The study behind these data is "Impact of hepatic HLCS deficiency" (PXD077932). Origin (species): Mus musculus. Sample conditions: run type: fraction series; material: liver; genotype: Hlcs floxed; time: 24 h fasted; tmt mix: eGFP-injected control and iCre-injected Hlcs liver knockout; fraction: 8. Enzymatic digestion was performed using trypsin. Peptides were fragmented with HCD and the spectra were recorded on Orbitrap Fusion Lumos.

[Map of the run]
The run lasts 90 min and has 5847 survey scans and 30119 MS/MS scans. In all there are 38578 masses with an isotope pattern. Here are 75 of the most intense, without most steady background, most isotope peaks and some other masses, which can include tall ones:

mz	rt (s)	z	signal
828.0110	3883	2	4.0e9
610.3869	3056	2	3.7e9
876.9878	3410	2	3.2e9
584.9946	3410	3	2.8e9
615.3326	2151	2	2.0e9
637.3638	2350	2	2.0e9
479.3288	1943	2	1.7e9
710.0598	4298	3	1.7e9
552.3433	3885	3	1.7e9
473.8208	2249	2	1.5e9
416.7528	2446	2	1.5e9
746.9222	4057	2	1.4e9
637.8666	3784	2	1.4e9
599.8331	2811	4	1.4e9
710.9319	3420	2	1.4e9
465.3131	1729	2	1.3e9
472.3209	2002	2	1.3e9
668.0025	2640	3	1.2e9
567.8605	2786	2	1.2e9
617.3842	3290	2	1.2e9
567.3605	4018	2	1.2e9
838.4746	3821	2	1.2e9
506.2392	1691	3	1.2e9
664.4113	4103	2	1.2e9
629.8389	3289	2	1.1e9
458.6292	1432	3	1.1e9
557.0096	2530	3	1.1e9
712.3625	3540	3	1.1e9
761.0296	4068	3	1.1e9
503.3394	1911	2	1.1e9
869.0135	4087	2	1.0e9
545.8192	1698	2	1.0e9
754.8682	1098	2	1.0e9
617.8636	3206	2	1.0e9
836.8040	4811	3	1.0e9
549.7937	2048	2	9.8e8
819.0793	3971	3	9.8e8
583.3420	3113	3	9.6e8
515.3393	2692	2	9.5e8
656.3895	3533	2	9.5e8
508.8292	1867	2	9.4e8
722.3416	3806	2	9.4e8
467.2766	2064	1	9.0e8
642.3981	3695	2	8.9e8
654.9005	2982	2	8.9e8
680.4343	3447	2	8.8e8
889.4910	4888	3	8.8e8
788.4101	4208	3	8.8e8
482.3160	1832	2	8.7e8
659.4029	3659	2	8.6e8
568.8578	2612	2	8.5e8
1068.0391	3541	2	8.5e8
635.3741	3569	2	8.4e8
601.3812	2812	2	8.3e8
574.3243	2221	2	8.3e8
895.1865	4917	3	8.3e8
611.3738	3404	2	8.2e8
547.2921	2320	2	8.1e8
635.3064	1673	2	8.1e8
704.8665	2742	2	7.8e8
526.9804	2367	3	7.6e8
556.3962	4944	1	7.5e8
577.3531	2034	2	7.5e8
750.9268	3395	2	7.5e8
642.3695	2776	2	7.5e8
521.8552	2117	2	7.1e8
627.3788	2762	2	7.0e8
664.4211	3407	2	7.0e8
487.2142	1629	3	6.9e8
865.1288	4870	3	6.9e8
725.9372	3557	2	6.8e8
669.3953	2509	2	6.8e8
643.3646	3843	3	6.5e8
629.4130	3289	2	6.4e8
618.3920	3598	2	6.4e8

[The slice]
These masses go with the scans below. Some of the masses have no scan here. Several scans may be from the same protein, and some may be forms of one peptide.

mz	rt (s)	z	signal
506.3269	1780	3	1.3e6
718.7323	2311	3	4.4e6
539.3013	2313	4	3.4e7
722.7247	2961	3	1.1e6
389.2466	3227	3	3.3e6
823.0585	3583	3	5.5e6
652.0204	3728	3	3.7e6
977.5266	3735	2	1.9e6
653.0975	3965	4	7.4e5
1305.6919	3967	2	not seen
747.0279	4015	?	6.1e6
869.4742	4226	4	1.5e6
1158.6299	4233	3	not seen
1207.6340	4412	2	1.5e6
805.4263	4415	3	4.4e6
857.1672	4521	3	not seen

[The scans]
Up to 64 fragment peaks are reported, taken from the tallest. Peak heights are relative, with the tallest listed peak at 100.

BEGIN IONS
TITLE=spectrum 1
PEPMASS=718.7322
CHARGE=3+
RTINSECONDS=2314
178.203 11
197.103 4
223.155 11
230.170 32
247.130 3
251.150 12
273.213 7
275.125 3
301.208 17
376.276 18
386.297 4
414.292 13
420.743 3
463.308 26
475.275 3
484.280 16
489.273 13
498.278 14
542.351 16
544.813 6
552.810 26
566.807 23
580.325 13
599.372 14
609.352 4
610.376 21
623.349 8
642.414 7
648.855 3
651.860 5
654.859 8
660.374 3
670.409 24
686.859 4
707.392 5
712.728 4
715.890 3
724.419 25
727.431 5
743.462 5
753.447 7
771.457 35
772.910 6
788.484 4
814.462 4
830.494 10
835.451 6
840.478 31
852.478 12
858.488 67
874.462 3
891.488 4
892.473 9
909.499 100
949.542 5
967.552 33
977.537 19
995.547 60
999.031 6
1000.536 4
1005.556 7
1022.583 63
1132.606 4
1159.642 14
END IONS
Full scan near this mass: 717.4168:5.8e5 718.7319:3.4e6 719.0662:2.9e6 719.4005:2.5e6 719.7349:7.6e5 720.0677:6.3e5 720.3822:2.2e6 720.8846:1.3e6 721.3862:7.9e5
Best match: [TMT6plex]-AIQGATSHHLGQNFSK[TMT6plex] 99%
Fragment ions: y6 = 909.499, b7 = 858.488, y7 = 1022.583, b8 = 995.547, b6 = 771.457, a8 = 967.552, cleaved tag = 230.170, b7-H2O = 840.478, y2 = 463.308, y4 = 724.419, b5 = 670.409, b9++ = 566.807, y3 = 610.376, b8-H2O = 977.537, y1 = 376.276, b1 = 301.208, b3 = 542.351, b4 = 599.372, y8 = 1159.642, b8++ = 498.278, b2 = 414.292, y8++ = 580.325, b8-H2O++ = 489.273, y5 = 852.478, int HL = 251.150, y2-H2O++ = 223.155, a7 = 830.494, y6-NH3 = 892.473, b10++ = 623.349, a1 = 273.213, b6-H2O = 753.447, y7-NH3 = 1005.556, a5 = 642.414, b13++ = 772.910, y5-NH3 = 835.451, a6 = 743.462, y4-NH3 = 707.392, b11++ = 651.860, b9 = 1132.606, prec-H2O+++ = 712.728, y6-H2O = 891.488, a2 = 386.297, int HH-CO = 247.130, y9++ = 648.855, b12++ = 715.890, int HH = 275.125

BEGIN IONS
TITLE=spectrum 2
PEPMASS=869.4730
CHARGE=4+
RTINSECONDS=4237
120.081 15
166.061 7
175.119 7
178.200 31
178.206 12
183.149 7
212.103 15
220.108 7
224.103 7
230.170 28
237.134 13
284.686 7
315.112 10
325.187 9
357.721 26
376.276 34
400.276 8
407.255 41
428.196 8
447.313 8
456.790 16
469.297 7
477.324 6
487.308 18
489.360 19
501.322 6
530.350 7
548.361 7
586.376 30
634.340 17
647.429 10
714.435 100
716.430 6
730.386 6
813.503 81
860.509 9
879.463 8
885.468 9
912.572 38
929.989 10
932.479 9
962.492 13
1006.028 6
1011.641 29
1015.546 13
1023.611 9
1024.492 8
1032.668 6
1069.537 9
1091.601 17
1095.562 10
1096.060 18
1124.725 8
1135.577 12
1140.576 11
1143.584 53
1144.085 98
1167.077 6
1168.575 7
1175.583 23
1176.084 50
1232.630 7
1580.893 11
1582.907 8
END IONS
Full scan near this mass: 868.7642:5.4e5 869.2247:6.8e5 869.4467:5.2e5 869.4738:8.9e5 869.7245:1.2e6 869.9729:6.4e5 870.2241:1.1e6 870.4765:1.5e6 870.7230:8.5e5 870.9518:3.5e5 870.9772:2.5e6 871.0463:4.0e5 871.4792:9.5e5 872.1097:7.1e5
Best match: [TMT6plex]-VASVQVVVIPC[Carbamidomethyl]GITNALSEEDREALM[Oxidation]AK[TMT6plex] picked at isotope +1 50%; [TMT6plex]-VASVQVVVIPC[Carbamidomethyl]GITN[Deamidated]ALSEEDREALM[Oxidation]AK[TMT6plex] 30%
A deamidated peptide is hard to tell from a heavier isotope of the unmodified one.
Fragment ions (best match): b5 = 714.435, y19-CH4SO++ M+1 = 1144.085, b6 = 813.503, y19-CH4SO++ = 1143.584, y19++ M+1 = 1176.084, b7 = 912.572, y1 = 376.276, b4 = 586.376, b8 = 1011.641, cleaved tag = 230.170, y19++ = 1175.583, b3 = 487.308, int PC[Carbamidomethyl]G = 315.112, int IPC[Carbamidomethyl]G = 428.196, y2 = 447.313, b9 = 1124.725, b2 = 400.276, b3-H2O = 469.297, y3-CH4SO = 530.350, y19-NH3++ = 1167.077

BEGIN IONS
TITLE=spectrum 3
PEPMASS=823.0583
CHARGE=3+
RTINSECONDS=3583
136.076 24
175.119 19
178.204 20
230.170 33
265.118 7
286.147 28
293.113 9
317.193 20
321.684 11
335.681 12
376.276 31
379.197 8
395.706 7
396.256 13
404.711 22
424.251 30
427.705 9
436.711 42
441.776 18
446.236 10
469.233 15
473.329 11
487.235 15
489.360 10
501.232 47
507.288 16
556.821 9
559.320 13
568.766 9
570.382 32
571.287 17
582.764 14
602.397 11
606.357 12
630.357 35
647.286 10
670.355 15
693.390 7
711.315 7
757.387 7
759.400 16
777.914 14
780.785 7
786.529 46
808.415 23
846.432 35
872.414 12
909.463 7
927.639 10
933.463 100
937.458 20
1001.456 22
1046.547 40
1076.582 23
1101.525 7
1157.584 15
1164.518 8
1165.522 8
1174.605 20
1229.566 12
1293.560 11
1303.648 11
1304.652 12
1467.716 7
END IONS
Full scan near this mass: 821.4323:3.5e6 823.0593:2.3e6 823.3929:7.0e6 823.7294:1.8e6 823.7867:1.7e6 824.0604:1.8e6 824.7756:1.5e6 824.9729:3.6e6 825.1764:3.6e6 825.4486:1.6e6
Best match: [TMT6plex]-GHM[Oxidation]VSDEYEQLSSEALEAAR 99%
Fragment ions: y9 = 933.463, b7++ = 501.232, b6++ = 436.711, y10 = 1046.547, y6 = 630.357, y8 = 846.432, cleaved tag = 230.170, b2 = 424.251, b3++ = 286.147, imm Y = 136.076, b6-CH4SO = 808.415, b7 = 1001.456, b7-CH4SO = 937.458, y11 = 1174.605, y3 = 317.193, y1 = 175.119, b3 = 571.287, b3-CH4SO = 507.288, y7 = 759.400, y11-NH3 = 1157.584, b4 = 670.355, b8++ = 582.764, a2 = 396.256, y5 = 559.320, b4++ = 335.681, b6 = 872.414, b9-CH4SO = 1229.566, b4-CH4SO = 606.357, y12 M+1 = 1304.652, b9 = 1293.560, y12 = 1303.648, b9++ = 647.286, y4 = 446.236, int EY = 293.113, b6-H2O++ = 427.705, b8 M+1 = 1165.522, b5++ = 379.197, b8 = 1164.518, b10++ = 711.315, b5 = 757.387, int EY-CO = 265.118, b5-CH4SO = 693.390

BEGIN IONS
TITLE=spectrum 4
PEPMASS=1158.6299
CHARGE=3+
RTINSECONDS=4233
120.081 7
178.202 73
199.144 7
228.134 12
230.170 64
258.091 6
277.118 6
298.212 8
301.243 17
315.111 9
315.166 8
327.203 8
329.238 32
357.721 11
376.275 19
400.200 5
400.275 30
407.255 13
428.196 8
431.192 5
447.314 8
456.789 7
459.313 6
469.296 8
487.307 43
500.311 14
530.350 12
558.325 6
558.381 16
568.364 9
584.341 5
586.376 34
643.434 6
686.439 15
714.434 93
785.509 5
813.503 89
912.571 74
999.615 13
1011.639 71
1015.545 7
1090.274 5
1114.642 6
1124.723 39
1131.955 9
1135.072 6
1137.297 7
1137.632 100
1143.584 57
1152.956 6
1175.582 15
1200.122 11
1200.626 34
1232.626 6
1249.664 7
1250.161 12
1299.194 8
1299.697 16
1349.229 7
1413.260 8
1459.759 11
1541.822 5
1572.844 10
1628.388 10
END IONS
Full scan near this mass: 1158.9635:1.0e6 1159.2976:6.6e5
Best match: [TMT6plex]-VASVQVVVIPC[Carbamidomethyl]GITNALSEEDREALM[Oxidation]AK[TMT6plex] 90%
Fragment ions: b5 = 714.434, b6 = 813.503, b7 = 912.571, b8 = 1011.639, cleaved tag = 230.170, y19-CH4SO++ = 1143.584, b3 = 487.307, b9 = 1124.723, b4 = 586.376, b1 = 329.238, b2 = 400.275, y1 = 376.275, a1 = 301.243, a4 = 558.381, a5 = 686.439, y19++ = 1175.582, y7-CH4SO = 999.615, int VQ = 228.134, y3-CH4SO = 530.350, y11-CH4SO = 1459.759, y12-CH4SO = 1572.844, b4-H2O = 568.364, int PC[Carbamidomethyl]G = 315.111, int SVQ = 315.166, b3-H2O = 469.296, int VQV = 327.203, int VVV = 298.212, y2 = 447.314, int IPC[Carbamidomethyl]G = 428.196, int VV = 199.144, prec-CH4SO+++ = 1137.297, y4-CH4SO = 643.434, a3 = 459.313, prec-NH3+++ = 1152.956, int PC[Carbamidomethyl] = 258.091, y8-CH4SO = 1114.642, a6 = 785.509

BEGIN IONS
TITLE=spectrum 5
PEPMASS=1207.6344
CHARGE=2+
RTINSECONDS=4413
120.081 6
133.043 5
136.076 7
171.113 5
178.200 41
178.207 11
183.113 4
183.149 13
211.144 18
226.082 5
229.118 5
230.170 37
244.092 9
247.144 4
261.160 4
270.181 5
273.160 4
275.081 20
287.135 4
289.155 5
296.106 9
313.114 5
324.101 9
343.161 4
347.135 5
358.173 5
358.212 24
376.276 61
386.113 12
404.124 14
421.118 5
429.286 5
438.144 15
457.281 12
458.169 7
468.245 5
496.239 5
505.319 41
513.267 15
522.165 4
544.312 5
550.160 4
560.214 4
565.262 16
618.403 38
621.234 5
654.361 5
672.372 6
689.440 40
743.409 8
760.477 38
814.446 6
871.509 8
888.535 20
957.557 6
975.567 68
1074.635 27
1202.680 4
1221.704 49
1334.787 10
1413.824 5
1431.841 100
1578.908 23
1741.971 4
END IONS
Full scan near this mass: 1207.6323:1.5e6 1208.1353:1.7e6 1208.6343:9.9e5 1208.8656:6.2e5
Best match: LGVENC[Carbamidomethyl]YFPIFVSQAALEK[TMT6plex] 99%
Fragment ions: y11 = 1431.841, y7 = 975.567, y1 = 376.276, y9 = 1221.704, y2 = 505.319, y4 = 689.440, y5 = 760.477, y3 = 618.403, cleaved tag = 230.170, y8 = 1074.635, int FPI = 358.212, y12 = 1578.908, int NC[Carbamidomethyl] = 275.081, y6 = 888.535, int PI = 211.144, b5 = 513.267, int NC[Carbamidomethyl]Y = 438.144, int ENC[Carbamidomethyl] = 404.124, int PI-CO = 183.149, int ENC[Carbamidomethyl]-H2O = 386.113, int PIFV = 457.281, y10 = 1334.787, int C[Carbamidomethyl]Y-CO = 296.106, int EN = 244.092, int C[Carbamidomethyl]Y = 324.101, y6-NH3 = 871.509, imm Y = 136.076, int PIFVSQ = 672.372, imm F = 120.081, y7-H2O = 957.557, imm C(cam) = 133.043, b2 = 171.113, y11-H2O = 1413.824, b3 = 270.181, int PIFVS = 544.312, int EN-H2O = 226.082, b5-NH3 = 496.239, int SQAA = 358.173, int VE = 229.118, int SQA = 287.135, int IF = 261.160, int FV = 247.144, y13 = 1741.971, int VEN = 343.161

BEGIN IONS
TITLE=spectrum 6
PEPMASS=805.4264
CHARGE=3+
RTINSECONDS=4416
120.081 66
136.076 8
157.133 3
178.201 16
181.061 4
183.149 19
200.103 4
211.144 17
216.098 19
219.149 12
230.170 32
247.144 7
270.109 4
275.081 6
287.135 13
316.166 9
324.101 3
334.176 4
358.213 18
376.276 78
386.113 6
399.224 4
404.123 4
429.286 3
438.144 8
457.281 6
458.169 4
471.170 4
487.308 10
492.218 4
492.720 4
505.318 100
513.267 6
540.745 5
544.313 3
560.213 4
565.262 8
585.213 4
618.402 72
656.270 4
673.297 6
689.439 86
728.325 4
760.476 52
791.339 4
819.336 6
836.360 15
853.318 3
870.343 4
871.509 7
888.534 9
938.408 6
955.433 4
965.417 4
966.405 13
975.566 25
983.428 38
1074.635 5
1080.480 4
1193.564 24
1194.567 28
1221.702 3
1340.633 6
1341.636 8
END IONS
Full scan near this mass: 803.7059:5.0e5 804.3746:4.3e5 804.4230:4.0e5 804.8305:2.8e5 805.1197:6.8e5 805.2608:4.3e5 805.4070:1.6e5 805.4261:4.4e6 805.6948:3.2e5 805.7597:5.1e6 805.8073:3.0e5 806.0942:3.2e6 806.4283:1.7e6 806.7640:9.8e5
Same neutral mass as scan 5, at another charge and at about the same time. Shared peaks include scan 5's y2, y3, y4, y5, y6, y7, y8 and y9.
Best match: LGVENC[Carbamidomethyl]YFPIFVSQAALEK[TMT6plex] 99%
Fragment ions: y2 = 505.318, y4 = 689.439, y1 = 376.276, y3 = 618.402, imm F = 120.081, y5 = 760.476, b8 = 983.428, cleaved tag = 230.170, b10 M+1 = 1194.567, y7 = 975.566, b10 = 1193.564, int PI-CO = 183.149, int SQ = 216.098, int FPI = 358.213, int PI = 211.144, b7 = 836.360, b8-NH3 = 966.405, int SQA = 287.135, int FV-CO = 219.149, y2-H2O = 487.308, y6 = 888.534, int FVS-H2O = 316.166, int NC[Carbamidomethyl]Y = 438.144, imm Y = 136.076, b11 M+1 = 1341.636, y6-NH3 = 871.509, int FV = 247.144, b6 = 673.297, int PIFV = 457.281, b7-NH3 = 819.336, b5 = 513.267, int ENC[Carbamidomethyl]-H2O = 386.113, b11 = 1340.633, int NC[Carbamidomethyl] = 275.081, y8 = 1074.635, int C[Carbamidomethyl]YF = 471.170, a8 = 955.433, b8-H2O = 965.417, b9 = 1080.480, int ENC[Carbamidomethyl] = 404.123, b6-NH3 = 656.270, int FVS = 334.176, b4 = 399.224, int NC[Carbamidomethyl]YF = 585.213, int QA = 200.103, y9 = 1221.702, int PIFVS = 544.313, int C[Carbamidomethyl]Y = 324.101

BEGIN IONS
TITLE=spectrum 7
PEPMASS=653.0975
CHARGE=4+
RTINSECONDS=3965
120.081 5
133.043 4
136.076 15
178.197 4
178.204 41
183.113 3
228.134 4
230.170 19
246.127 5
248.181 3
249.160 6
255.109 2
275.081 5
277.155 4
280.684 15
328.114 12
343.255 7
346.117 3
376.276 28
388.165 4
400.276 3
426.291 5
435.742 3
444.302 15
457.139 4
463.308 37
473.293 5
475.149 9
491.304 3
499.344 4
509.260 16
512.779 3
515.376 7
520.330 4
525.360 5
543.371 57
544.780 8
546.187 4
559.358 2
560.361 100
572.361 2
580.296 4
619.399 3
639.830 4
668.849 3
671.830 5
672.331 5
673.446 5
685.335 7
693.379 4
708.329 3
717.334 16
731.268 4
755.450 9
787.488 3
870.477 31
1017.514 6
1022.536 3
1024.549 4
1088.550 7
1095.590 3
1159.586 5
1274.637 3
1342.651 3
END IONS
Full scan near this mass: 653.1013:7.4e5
Best match: [TMT6plex]-LTVPDDM[Oxidation]AANC[Carbamidomethyl]IYLNIPSK[TMT6plex] 99%
Fragment ions: y3 = 560.361, b3 = 543.371, y2 = 463.308, b6 = 870.477, y1 = 376.276, cleaved tag = 230.170, imm Y = 136.076, y3++ = 280.684, b2 = 444.302, int PDD = 328.114, int PDDM[Oxidation] = 475.149, b5 = 755.450, a3 = 515.376, b8 = 1088.550, b1 = 343.255, int IY-CO = 249.160, b7 = 1017.514, b9 = 1159.586, int NC[Carbamidomethyl] = 275.081, y4 = 673.446, b3-H2O = 525.360, b2-H2O = 426.291, int IY = 277.155, int PDDM[Oxidation]A = 546.187, b8-CH4SO = 1024.549, int LN = 228.134, imm C(cam) = 133.043, int NC[Carbamidomethyl]I = 388.165, y5 = 787.488, b9-CH4SO = 1095.590, int ANC[Carbamidomethyl] = 346.117

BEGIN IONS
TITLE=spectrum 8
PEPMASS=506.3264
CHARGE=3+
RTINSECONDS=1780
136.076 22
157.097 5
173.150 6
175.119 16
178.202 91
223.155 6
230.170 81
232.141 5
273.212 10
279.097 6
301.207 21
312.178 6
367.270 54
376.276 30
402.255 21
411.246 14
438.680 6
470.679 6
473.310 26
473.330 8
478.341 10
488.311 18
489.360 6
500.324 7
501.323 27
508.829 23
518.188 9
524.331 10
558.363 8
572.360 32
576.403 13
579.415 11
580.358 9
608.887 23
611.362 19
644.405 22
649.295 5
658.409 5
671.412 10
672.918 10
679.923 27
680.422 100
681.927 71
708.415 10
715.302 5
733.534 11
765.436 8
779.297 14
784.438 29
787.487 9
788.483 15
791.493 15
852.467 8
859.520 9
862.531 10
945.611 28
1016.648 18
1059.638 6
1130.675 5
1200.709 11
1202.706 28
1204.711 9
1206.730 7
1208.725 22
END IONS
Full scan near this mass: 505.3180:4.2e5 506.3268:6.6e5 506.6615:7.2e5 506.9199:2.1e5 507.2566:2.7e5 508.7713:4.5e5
Best match: [TMT6plex]-ATVAPDK[TMT6plex]K[TMT6plex] 99%
Fragment ions: cleaved tag = 230.170, y2++ = 367.270, b4 = 572.360, y1 = 376.276, b6 = 784.438, y4 = 945.611, b3 = 501.323, y4++ = 473.310, y5++ = 508.829, y7++ = 608.887, b1 = 301.207, b2 = 402.255, y5 = 1016.648, y2 = 733.534, a1 = 273.212, y6++ = 558.363, a3 = 473.330, prec-H2O+++ = 500.324

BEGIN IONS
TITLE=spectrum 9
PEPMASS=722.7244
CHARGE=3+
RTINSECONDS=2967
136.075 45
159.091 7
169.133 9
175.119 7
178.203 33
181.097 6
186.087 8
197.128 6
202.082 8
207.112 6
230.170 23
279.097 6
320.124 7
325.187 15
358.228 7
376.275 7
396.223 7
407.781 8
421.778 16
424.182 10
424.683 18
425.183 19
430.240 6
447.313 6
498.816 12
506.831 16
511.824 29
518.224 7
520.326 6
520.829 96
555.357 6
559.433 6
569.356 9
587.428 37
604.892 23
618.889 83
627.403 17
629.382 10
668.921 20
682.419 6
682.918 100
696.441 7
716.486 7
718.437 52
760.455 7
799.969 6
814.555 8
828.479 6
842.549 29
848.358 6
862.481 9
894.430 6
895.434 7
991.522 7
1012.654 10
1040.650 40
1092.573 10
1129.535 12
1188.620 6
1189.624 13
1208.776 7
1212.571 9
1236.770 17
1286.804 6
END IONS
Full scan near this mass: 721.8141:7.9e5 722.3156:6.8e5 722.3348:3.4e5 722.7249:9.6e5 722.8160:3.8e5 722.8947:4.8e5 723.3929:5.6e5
Best match: [TMT6plex]-K[TMT6plex]PSAPTPVQAYGQSNY 99%
Fragment ions: b9++ = 682.918, b6++ = 520.829, b8++ = 618.889, b10++ = 718.437, imm Y = 136.075, b6 = 1040.650, b1 = 587.428, b6-H2O++ = 511.824, b4 = 842.549, cleaved tag = 230.170, b8 = 1236.770, b4++ = 421.778, int PVQ = 325.187, a6 = 1012.654, int PV-CO = 169.133, b7++ = 569.356, int GQ = 186.087, int SN = 202.082, a4 = 814.555, a8 = 1208.776, int PVQA = 396.223, int PV = 197.128, b11++ = 799.969, a1 = 559.433, b12++ = 828.479, y2-NH3 = 279.097

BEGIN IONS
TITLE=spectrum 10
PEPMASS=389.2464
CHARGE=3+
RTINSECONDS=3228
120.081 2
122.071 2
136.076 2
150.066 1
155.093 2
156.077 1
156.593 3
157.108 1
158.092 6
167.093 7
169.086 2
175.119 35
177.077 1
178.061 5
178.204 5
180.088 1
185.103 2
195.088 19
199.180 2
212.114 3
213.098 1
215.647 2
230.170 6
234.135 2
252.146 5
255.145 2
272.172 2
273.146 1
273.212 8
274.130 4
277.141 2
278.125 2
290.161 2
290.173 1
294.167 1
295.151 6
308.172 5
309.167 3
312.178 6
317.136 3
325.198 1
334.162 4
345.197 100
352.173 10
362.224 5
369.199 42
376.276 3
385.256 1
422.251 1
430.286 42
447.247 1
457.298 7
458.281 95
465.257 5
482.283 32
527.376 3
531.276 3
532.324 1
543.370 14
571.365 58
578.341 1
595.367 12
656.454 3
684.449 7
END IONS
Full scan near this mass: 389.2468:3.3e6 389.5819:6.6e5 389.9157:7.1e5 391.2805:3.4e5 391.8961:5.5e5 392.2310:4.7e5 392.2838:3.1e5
Best match: [TMT6plex]-DILLIGHR 99%
Fragment ions: b1 = 345.197, b2 = 458.281, b3 = 571.365, y3 = 369.199, a2 = 430.286, y1 = 175.119, y4 = 482.283, int GH = 195.088, a3 = 543.370, y5 = 595.367, y3-NH3 = 352.173, int GH-CO = 167.093, b4 = 684.449, y1-NH3 = 158.092, cleaved tag = 230.170, y2-NH3 = 295.151, y2 = 312.178, int IGH = 308.172, y4-NH3 = 465.257, a4 = 656.454, y2++ = 156.593, y3++ = 185.103, y5-NH3 = 578.341, y1-H2O = 157.108, y2-H2O = 294.167

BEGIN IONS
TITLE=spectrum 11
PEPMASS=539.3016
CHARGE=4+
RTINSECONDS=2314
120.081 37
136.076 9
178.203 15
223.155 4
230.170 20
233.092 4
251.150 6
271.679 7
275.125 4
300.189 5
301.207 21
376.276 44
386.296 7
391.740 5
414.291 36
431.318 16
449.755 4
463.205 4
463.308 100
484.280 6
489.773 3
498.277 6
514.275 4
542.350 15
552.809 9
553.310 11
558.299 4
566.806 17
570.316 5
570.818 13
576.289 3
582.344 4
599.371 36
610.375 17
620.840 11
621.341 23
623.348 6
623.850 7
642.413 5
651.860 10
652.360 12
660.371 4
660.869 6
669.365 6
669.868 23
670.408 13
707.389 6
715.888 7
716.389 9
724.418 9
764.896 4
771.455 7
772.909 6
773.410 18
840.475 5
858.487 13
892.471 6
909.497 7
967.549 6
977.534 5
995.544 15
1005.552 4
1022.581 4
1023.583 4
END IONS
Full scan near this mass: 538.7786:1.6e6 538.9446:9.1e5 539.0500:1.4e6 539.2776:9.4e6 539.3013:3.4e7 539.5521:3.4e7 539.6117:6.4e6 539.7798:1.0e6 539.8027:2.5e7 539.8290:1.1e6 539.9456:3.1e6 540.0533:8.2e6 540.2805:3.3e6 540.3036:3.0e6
The same neutral mass as scan 1, in a different charge state and at about the same time. Recurring here: that scan's b12++, b13++, y1, y2, y3, y4, y6 and y7.
Best match: [TMT6plex]-AIQGATSHHLGQNFSK[TMT6plex] 99%
Fragment ions: y2 = 463.308, y1 = 376.276, imm F = 120.081, b2 = 414.291, b4 = 599.371, b1 = 301.207, cleaved tag = 230.170, y3 = 610.375, b9++ = 566.806, b3 = 542.350, b8 = 995.544, b5 = 670.408, b7 = 858.487, b11++ M+1 = 652.360, b11++ = 651.860, b12++ M+1 = 716.389, y4 = 724.418, b6 = 771.455, b10++ M+1 = 623.850, a2 = 386.296, y6 = 909.497, b12++ = 715.888, b10++ = 623.348, int HL = 251.150, b13++ = 772.909, b8++ = 498.277, y6-NH3 = 892.471, y4-NH3 = 707.389, a8 = 967.549, b8-H2O = 977.534, a5 = 642.413, b7-H2O = 840.475, y2-H2O++ = 223.155, y7 M+1 = 1023.583, int HH = 275.125, y7 = 1022.581, y7-NH3 = 1005.552, int TSHH = 463.205, b4-NH3 = 582.344

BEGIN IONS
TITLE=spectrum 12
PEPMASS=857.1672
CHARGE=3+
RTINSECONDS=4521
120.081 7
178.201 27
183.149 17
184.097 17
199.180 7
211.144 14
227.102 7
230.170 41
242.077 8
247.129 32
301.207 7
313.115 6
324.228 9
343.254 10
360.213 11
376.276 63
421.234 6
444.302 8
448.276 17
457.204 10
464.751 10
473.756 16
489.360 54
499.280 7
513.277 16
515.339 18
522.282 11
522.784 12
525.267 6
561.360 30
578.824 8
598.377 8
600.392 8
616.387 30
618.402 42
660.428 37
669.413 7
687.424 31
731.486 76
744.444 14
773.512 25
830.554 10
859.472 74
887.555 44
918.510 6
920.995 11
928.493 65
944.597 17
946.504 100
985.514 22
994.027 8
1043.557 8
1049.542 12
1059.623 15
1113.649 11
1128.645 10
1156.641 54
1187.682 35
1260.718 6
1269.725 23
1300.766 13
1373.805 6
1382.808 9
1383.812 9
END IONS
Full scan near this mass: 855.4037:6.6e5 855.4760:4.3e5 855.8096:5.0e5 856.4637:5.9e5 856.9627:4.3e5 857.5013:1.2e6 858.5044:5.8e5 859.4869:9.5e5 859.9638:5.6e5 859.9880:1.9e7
Best match: [TMT6plex]-LTATAGDSPLLIGADNVLELK[TMT6plex] 99%
Fragment ions: b8 = 946.504, y4 = 731.486, b7 = 859.472, b8-H2O = 928.493, y1 = 376.276, y2 = 489.360, b10 = 1156.641, y3 = 618.402, cleaved tag = 230.170, y9 = 1187.682, b5 = 687.424, b4 = 616.387, b11 = 1269.725, b3 = 515.339, int PL-CO = 183.149, y6 = 944.597, y7 = 1059.623, int PL = 211.144, b6 = 744.444, y10 = 1300.766, a10 = 1128.645, y5 = 830.554, b1 = 343.254, b12 M+1 = 1383.812, int PLL = 324.228, b12 = 1382.808, b9 = 1043.557, y3-H2O = 600.392, b2 = 444.302, b4-H2O = 598.377, b5-H2O = 669.413, a8 = 918.510

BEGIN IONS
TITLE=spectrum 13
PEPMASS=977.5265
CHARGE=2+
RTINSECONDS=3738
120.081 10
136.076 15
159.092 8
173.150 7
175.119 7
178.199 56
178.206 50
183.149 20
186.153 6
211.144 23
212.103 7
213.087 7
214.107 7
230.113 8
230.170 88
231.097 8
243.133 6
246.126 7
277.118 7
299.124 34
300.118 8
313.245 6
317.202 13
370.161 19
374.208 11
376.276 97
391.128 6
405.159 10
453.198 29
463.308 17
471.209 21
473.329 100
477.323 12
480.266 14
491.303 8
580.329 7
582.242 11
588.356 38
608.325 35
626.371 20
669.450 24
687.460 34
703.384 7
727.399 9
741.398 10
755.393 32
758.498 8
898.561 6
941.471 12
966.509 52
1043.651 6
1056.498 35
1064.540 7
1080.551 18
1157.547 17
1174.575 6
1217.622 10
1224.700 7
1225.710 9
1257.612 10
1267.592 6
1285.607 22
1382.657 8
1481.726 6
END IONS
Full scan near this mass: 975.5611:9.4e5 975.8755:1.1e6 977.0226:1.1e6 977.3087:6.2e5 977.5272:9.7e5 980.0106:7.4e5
Best match: [TMT6plex]-SYQFWDTQPVPK[TMT6plex] 99%
Fragment ions: y2 = 473.329, y1 = 376.276, cleaved tag = 230.170, b6 = 1056.498, b3 = 608.325, b4 = 755.393, y4 = 669.450, b8 = 1285.607, b7 = 1157.547, imm Y = 136.076, b2 = 480.266, b1 = 317.202, b5 = 941.471, a8 = 1257.612, imm F = 120.081, a4 = 727.399, imm W = 159.092, b9 = 1382.657, a3 = 580.329, y6 = 898.561, b10 = 1481.726, b8-H2O = 1267.592

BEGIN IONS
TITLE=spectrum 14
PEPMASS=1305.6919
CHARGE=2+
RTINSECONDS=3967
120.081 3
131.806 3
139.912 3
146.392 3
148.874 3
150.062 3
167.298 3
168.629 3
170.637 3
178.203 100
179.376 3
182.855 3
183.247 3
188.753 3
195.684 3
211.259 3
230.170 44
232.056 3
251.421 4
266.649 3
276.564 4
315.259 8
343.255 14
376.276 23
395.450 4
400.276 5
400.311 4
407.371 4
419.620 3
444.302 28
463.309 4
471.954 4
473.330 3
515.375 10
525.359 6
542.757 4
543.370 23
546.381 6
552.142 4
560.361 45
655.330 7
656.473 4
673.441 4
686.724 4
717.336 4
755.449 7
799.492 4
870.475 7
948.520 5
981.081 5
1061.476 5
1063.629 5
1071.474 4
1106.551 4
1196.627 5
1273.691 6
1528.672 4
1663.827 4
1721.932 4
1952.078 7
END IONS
Best match: [TMT6plex]-LTVPDDM[Oxidation]AANC[Carbamidomethyl]IYLNIPSK[TMT6plex] picked at isotope +1 99%
Fragment ions: y3 = 560.361, cleaved tag = 230.170, b2 = 444.302, y1 = 376.276, b3 = 543.370, b1 = 343.255, a3 = 515.375, a1 = 315.259, b5 = 755.449, b6 = 870.475, b3-H2O = 525.359, y7 = 1063.629, y4 = 673.441, y2 = 463.309

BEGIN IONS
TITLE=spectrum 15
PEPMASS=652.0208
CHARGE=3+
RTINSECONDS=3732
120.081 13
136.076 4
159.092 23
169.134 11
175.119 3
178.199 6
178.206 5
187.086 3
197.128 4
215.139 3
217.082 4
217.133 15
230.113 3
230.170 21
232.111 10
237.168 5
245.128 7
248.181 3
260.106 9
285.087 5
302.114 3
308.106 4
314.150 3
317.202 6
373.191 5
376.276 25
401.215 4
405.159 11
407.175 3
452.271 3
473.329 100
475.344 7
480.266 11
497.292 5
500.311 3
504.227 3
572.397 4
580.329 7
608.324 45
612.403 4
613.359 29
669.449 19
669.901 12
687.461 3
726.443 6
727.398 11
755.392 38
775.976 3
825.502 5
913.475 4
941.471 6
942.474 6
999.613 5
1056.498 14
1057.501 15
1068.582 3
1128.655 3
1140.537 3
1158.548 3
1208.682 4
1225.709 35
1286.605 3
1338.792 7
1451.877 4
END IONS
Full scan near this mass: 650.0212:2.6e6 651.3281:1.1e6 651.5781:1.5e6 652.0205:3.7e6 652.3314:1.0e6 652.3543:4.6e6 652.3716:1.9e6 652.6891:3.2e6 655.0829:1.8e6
The same neutral mass as scan 13, at another charge and at about the same time. The peaks in common include that scan's b2, b3, b4, b5, b6, y1, y2 and y4.
Best match: [TMT6plex]-SYQFWDTQPVPK[TMT6plex] 99%
Fragment ions: y2 = 473.329, b3 = 608.324, b4 = 755.392, y1 = 376.276, imm W = 159.092, cleaved tag = 230.170, y4 = 669.449, b6 M+1 = 1057.501, b6 = 1056.498, imm F = 120.081, int PV-CO = 169.134, a4 = 727.398, b2 = 480.266, a3 = 580.329, b5 M+1 = 942.474, b5 = 941.471, b1 = 317.202, y2++ = 237.168, a5 = 913.475, int PV = 197.128, y3 = 572.397, int DT = 217.082, imm Y = 136.076, int WD = 302.114, a2 = 452.271, int TQ = 230.113

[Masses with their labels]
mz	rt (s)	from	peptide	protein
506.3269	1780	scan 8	[TMT6plex]-ATVAPDK[TMT6plex]K[TMT6plex]	Eprs1
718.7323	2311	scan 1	[TMT6plex]-AIQGATSHHLGQNFSK[TMT6plex]	Eprs1
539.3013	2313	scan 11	[TMT6plex]-AIQGATSHHLGQNFSK[TMT6plex]	Eprs1
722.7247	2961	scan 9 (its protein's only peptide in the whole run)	[TMT6plex]-K[TMT6plex]PSAPTPVQAYGQSNY	Tns3 (rests on one peptide)
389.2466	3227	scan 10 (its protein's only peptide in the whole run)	[TMT6plex]-DILLIGHR	Pitpnc1 (rests on one peptide)
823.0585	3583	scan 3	[TMT6plex]-GHM[Oxidation]VSDEYEQLSSEALEAAR	Rpl10l (or a close relative)
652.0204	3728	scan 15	[TMT6plex]-SYQFWDTQPVPK[TMT6plex]	Nmt1
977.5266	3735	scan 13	[TMT6plex]-SYQFWDTQPVPK[TMT6plex]	Nmt1
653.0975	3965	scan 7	[TMT6plex]-LTVPDDM[Oxidation]AANC[Carbamidomethyl]IYLNIPSK[TMT6plex]	Ddah1
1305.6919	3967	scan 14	[TMT6plex]-LTVPDDM[Oxidation]AANC[Carbamidomethyl]IYLNIPSK[TMT6plex] picked at isotope +1	Ddah1
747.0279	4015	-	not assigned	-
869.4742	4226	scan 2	[TMT6plex]-VASVQVVVIPC[Carbamidomethyl]GITNALSEEDREALM[Oxidation]AK[TMT6plex] picked at isotope +1 (only a guess)	Eprs1, if the peptide is right
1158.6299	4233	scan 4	[TMT6plex]-VASVQVVVIPC[Carbamidomethyl]GITNALSEEDREALM[Oxidation]AK[TMT6plex]	Eprs1
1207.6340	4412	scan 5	LGVENC[Carbamidomethyl]YFPIFVSQAALEK[TMT6plex]	Eprs1
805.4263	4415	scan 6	LGVENC[Carbamidomethyl]YFPIFVSQAALEK[TMT6plex]	Eprs1
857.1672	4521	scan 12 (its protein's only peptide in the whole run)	[TMT6plex]-LTATAGDSPLLIGADNVLELK[TMT6plex]	Itga2b (rests on one peptide)

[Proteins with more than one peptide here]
- Scans 1, 4, 5, 6, 8 and 11: 4 peptides of Bifunctional glutamate/proline--tRNA ligase (Eprs1, Q8CGC7). These scans cover residues 174-181, 1071-1089, 1235-1250 and 1299-1326 of its 1512 residues. Scan 2 may belong here too.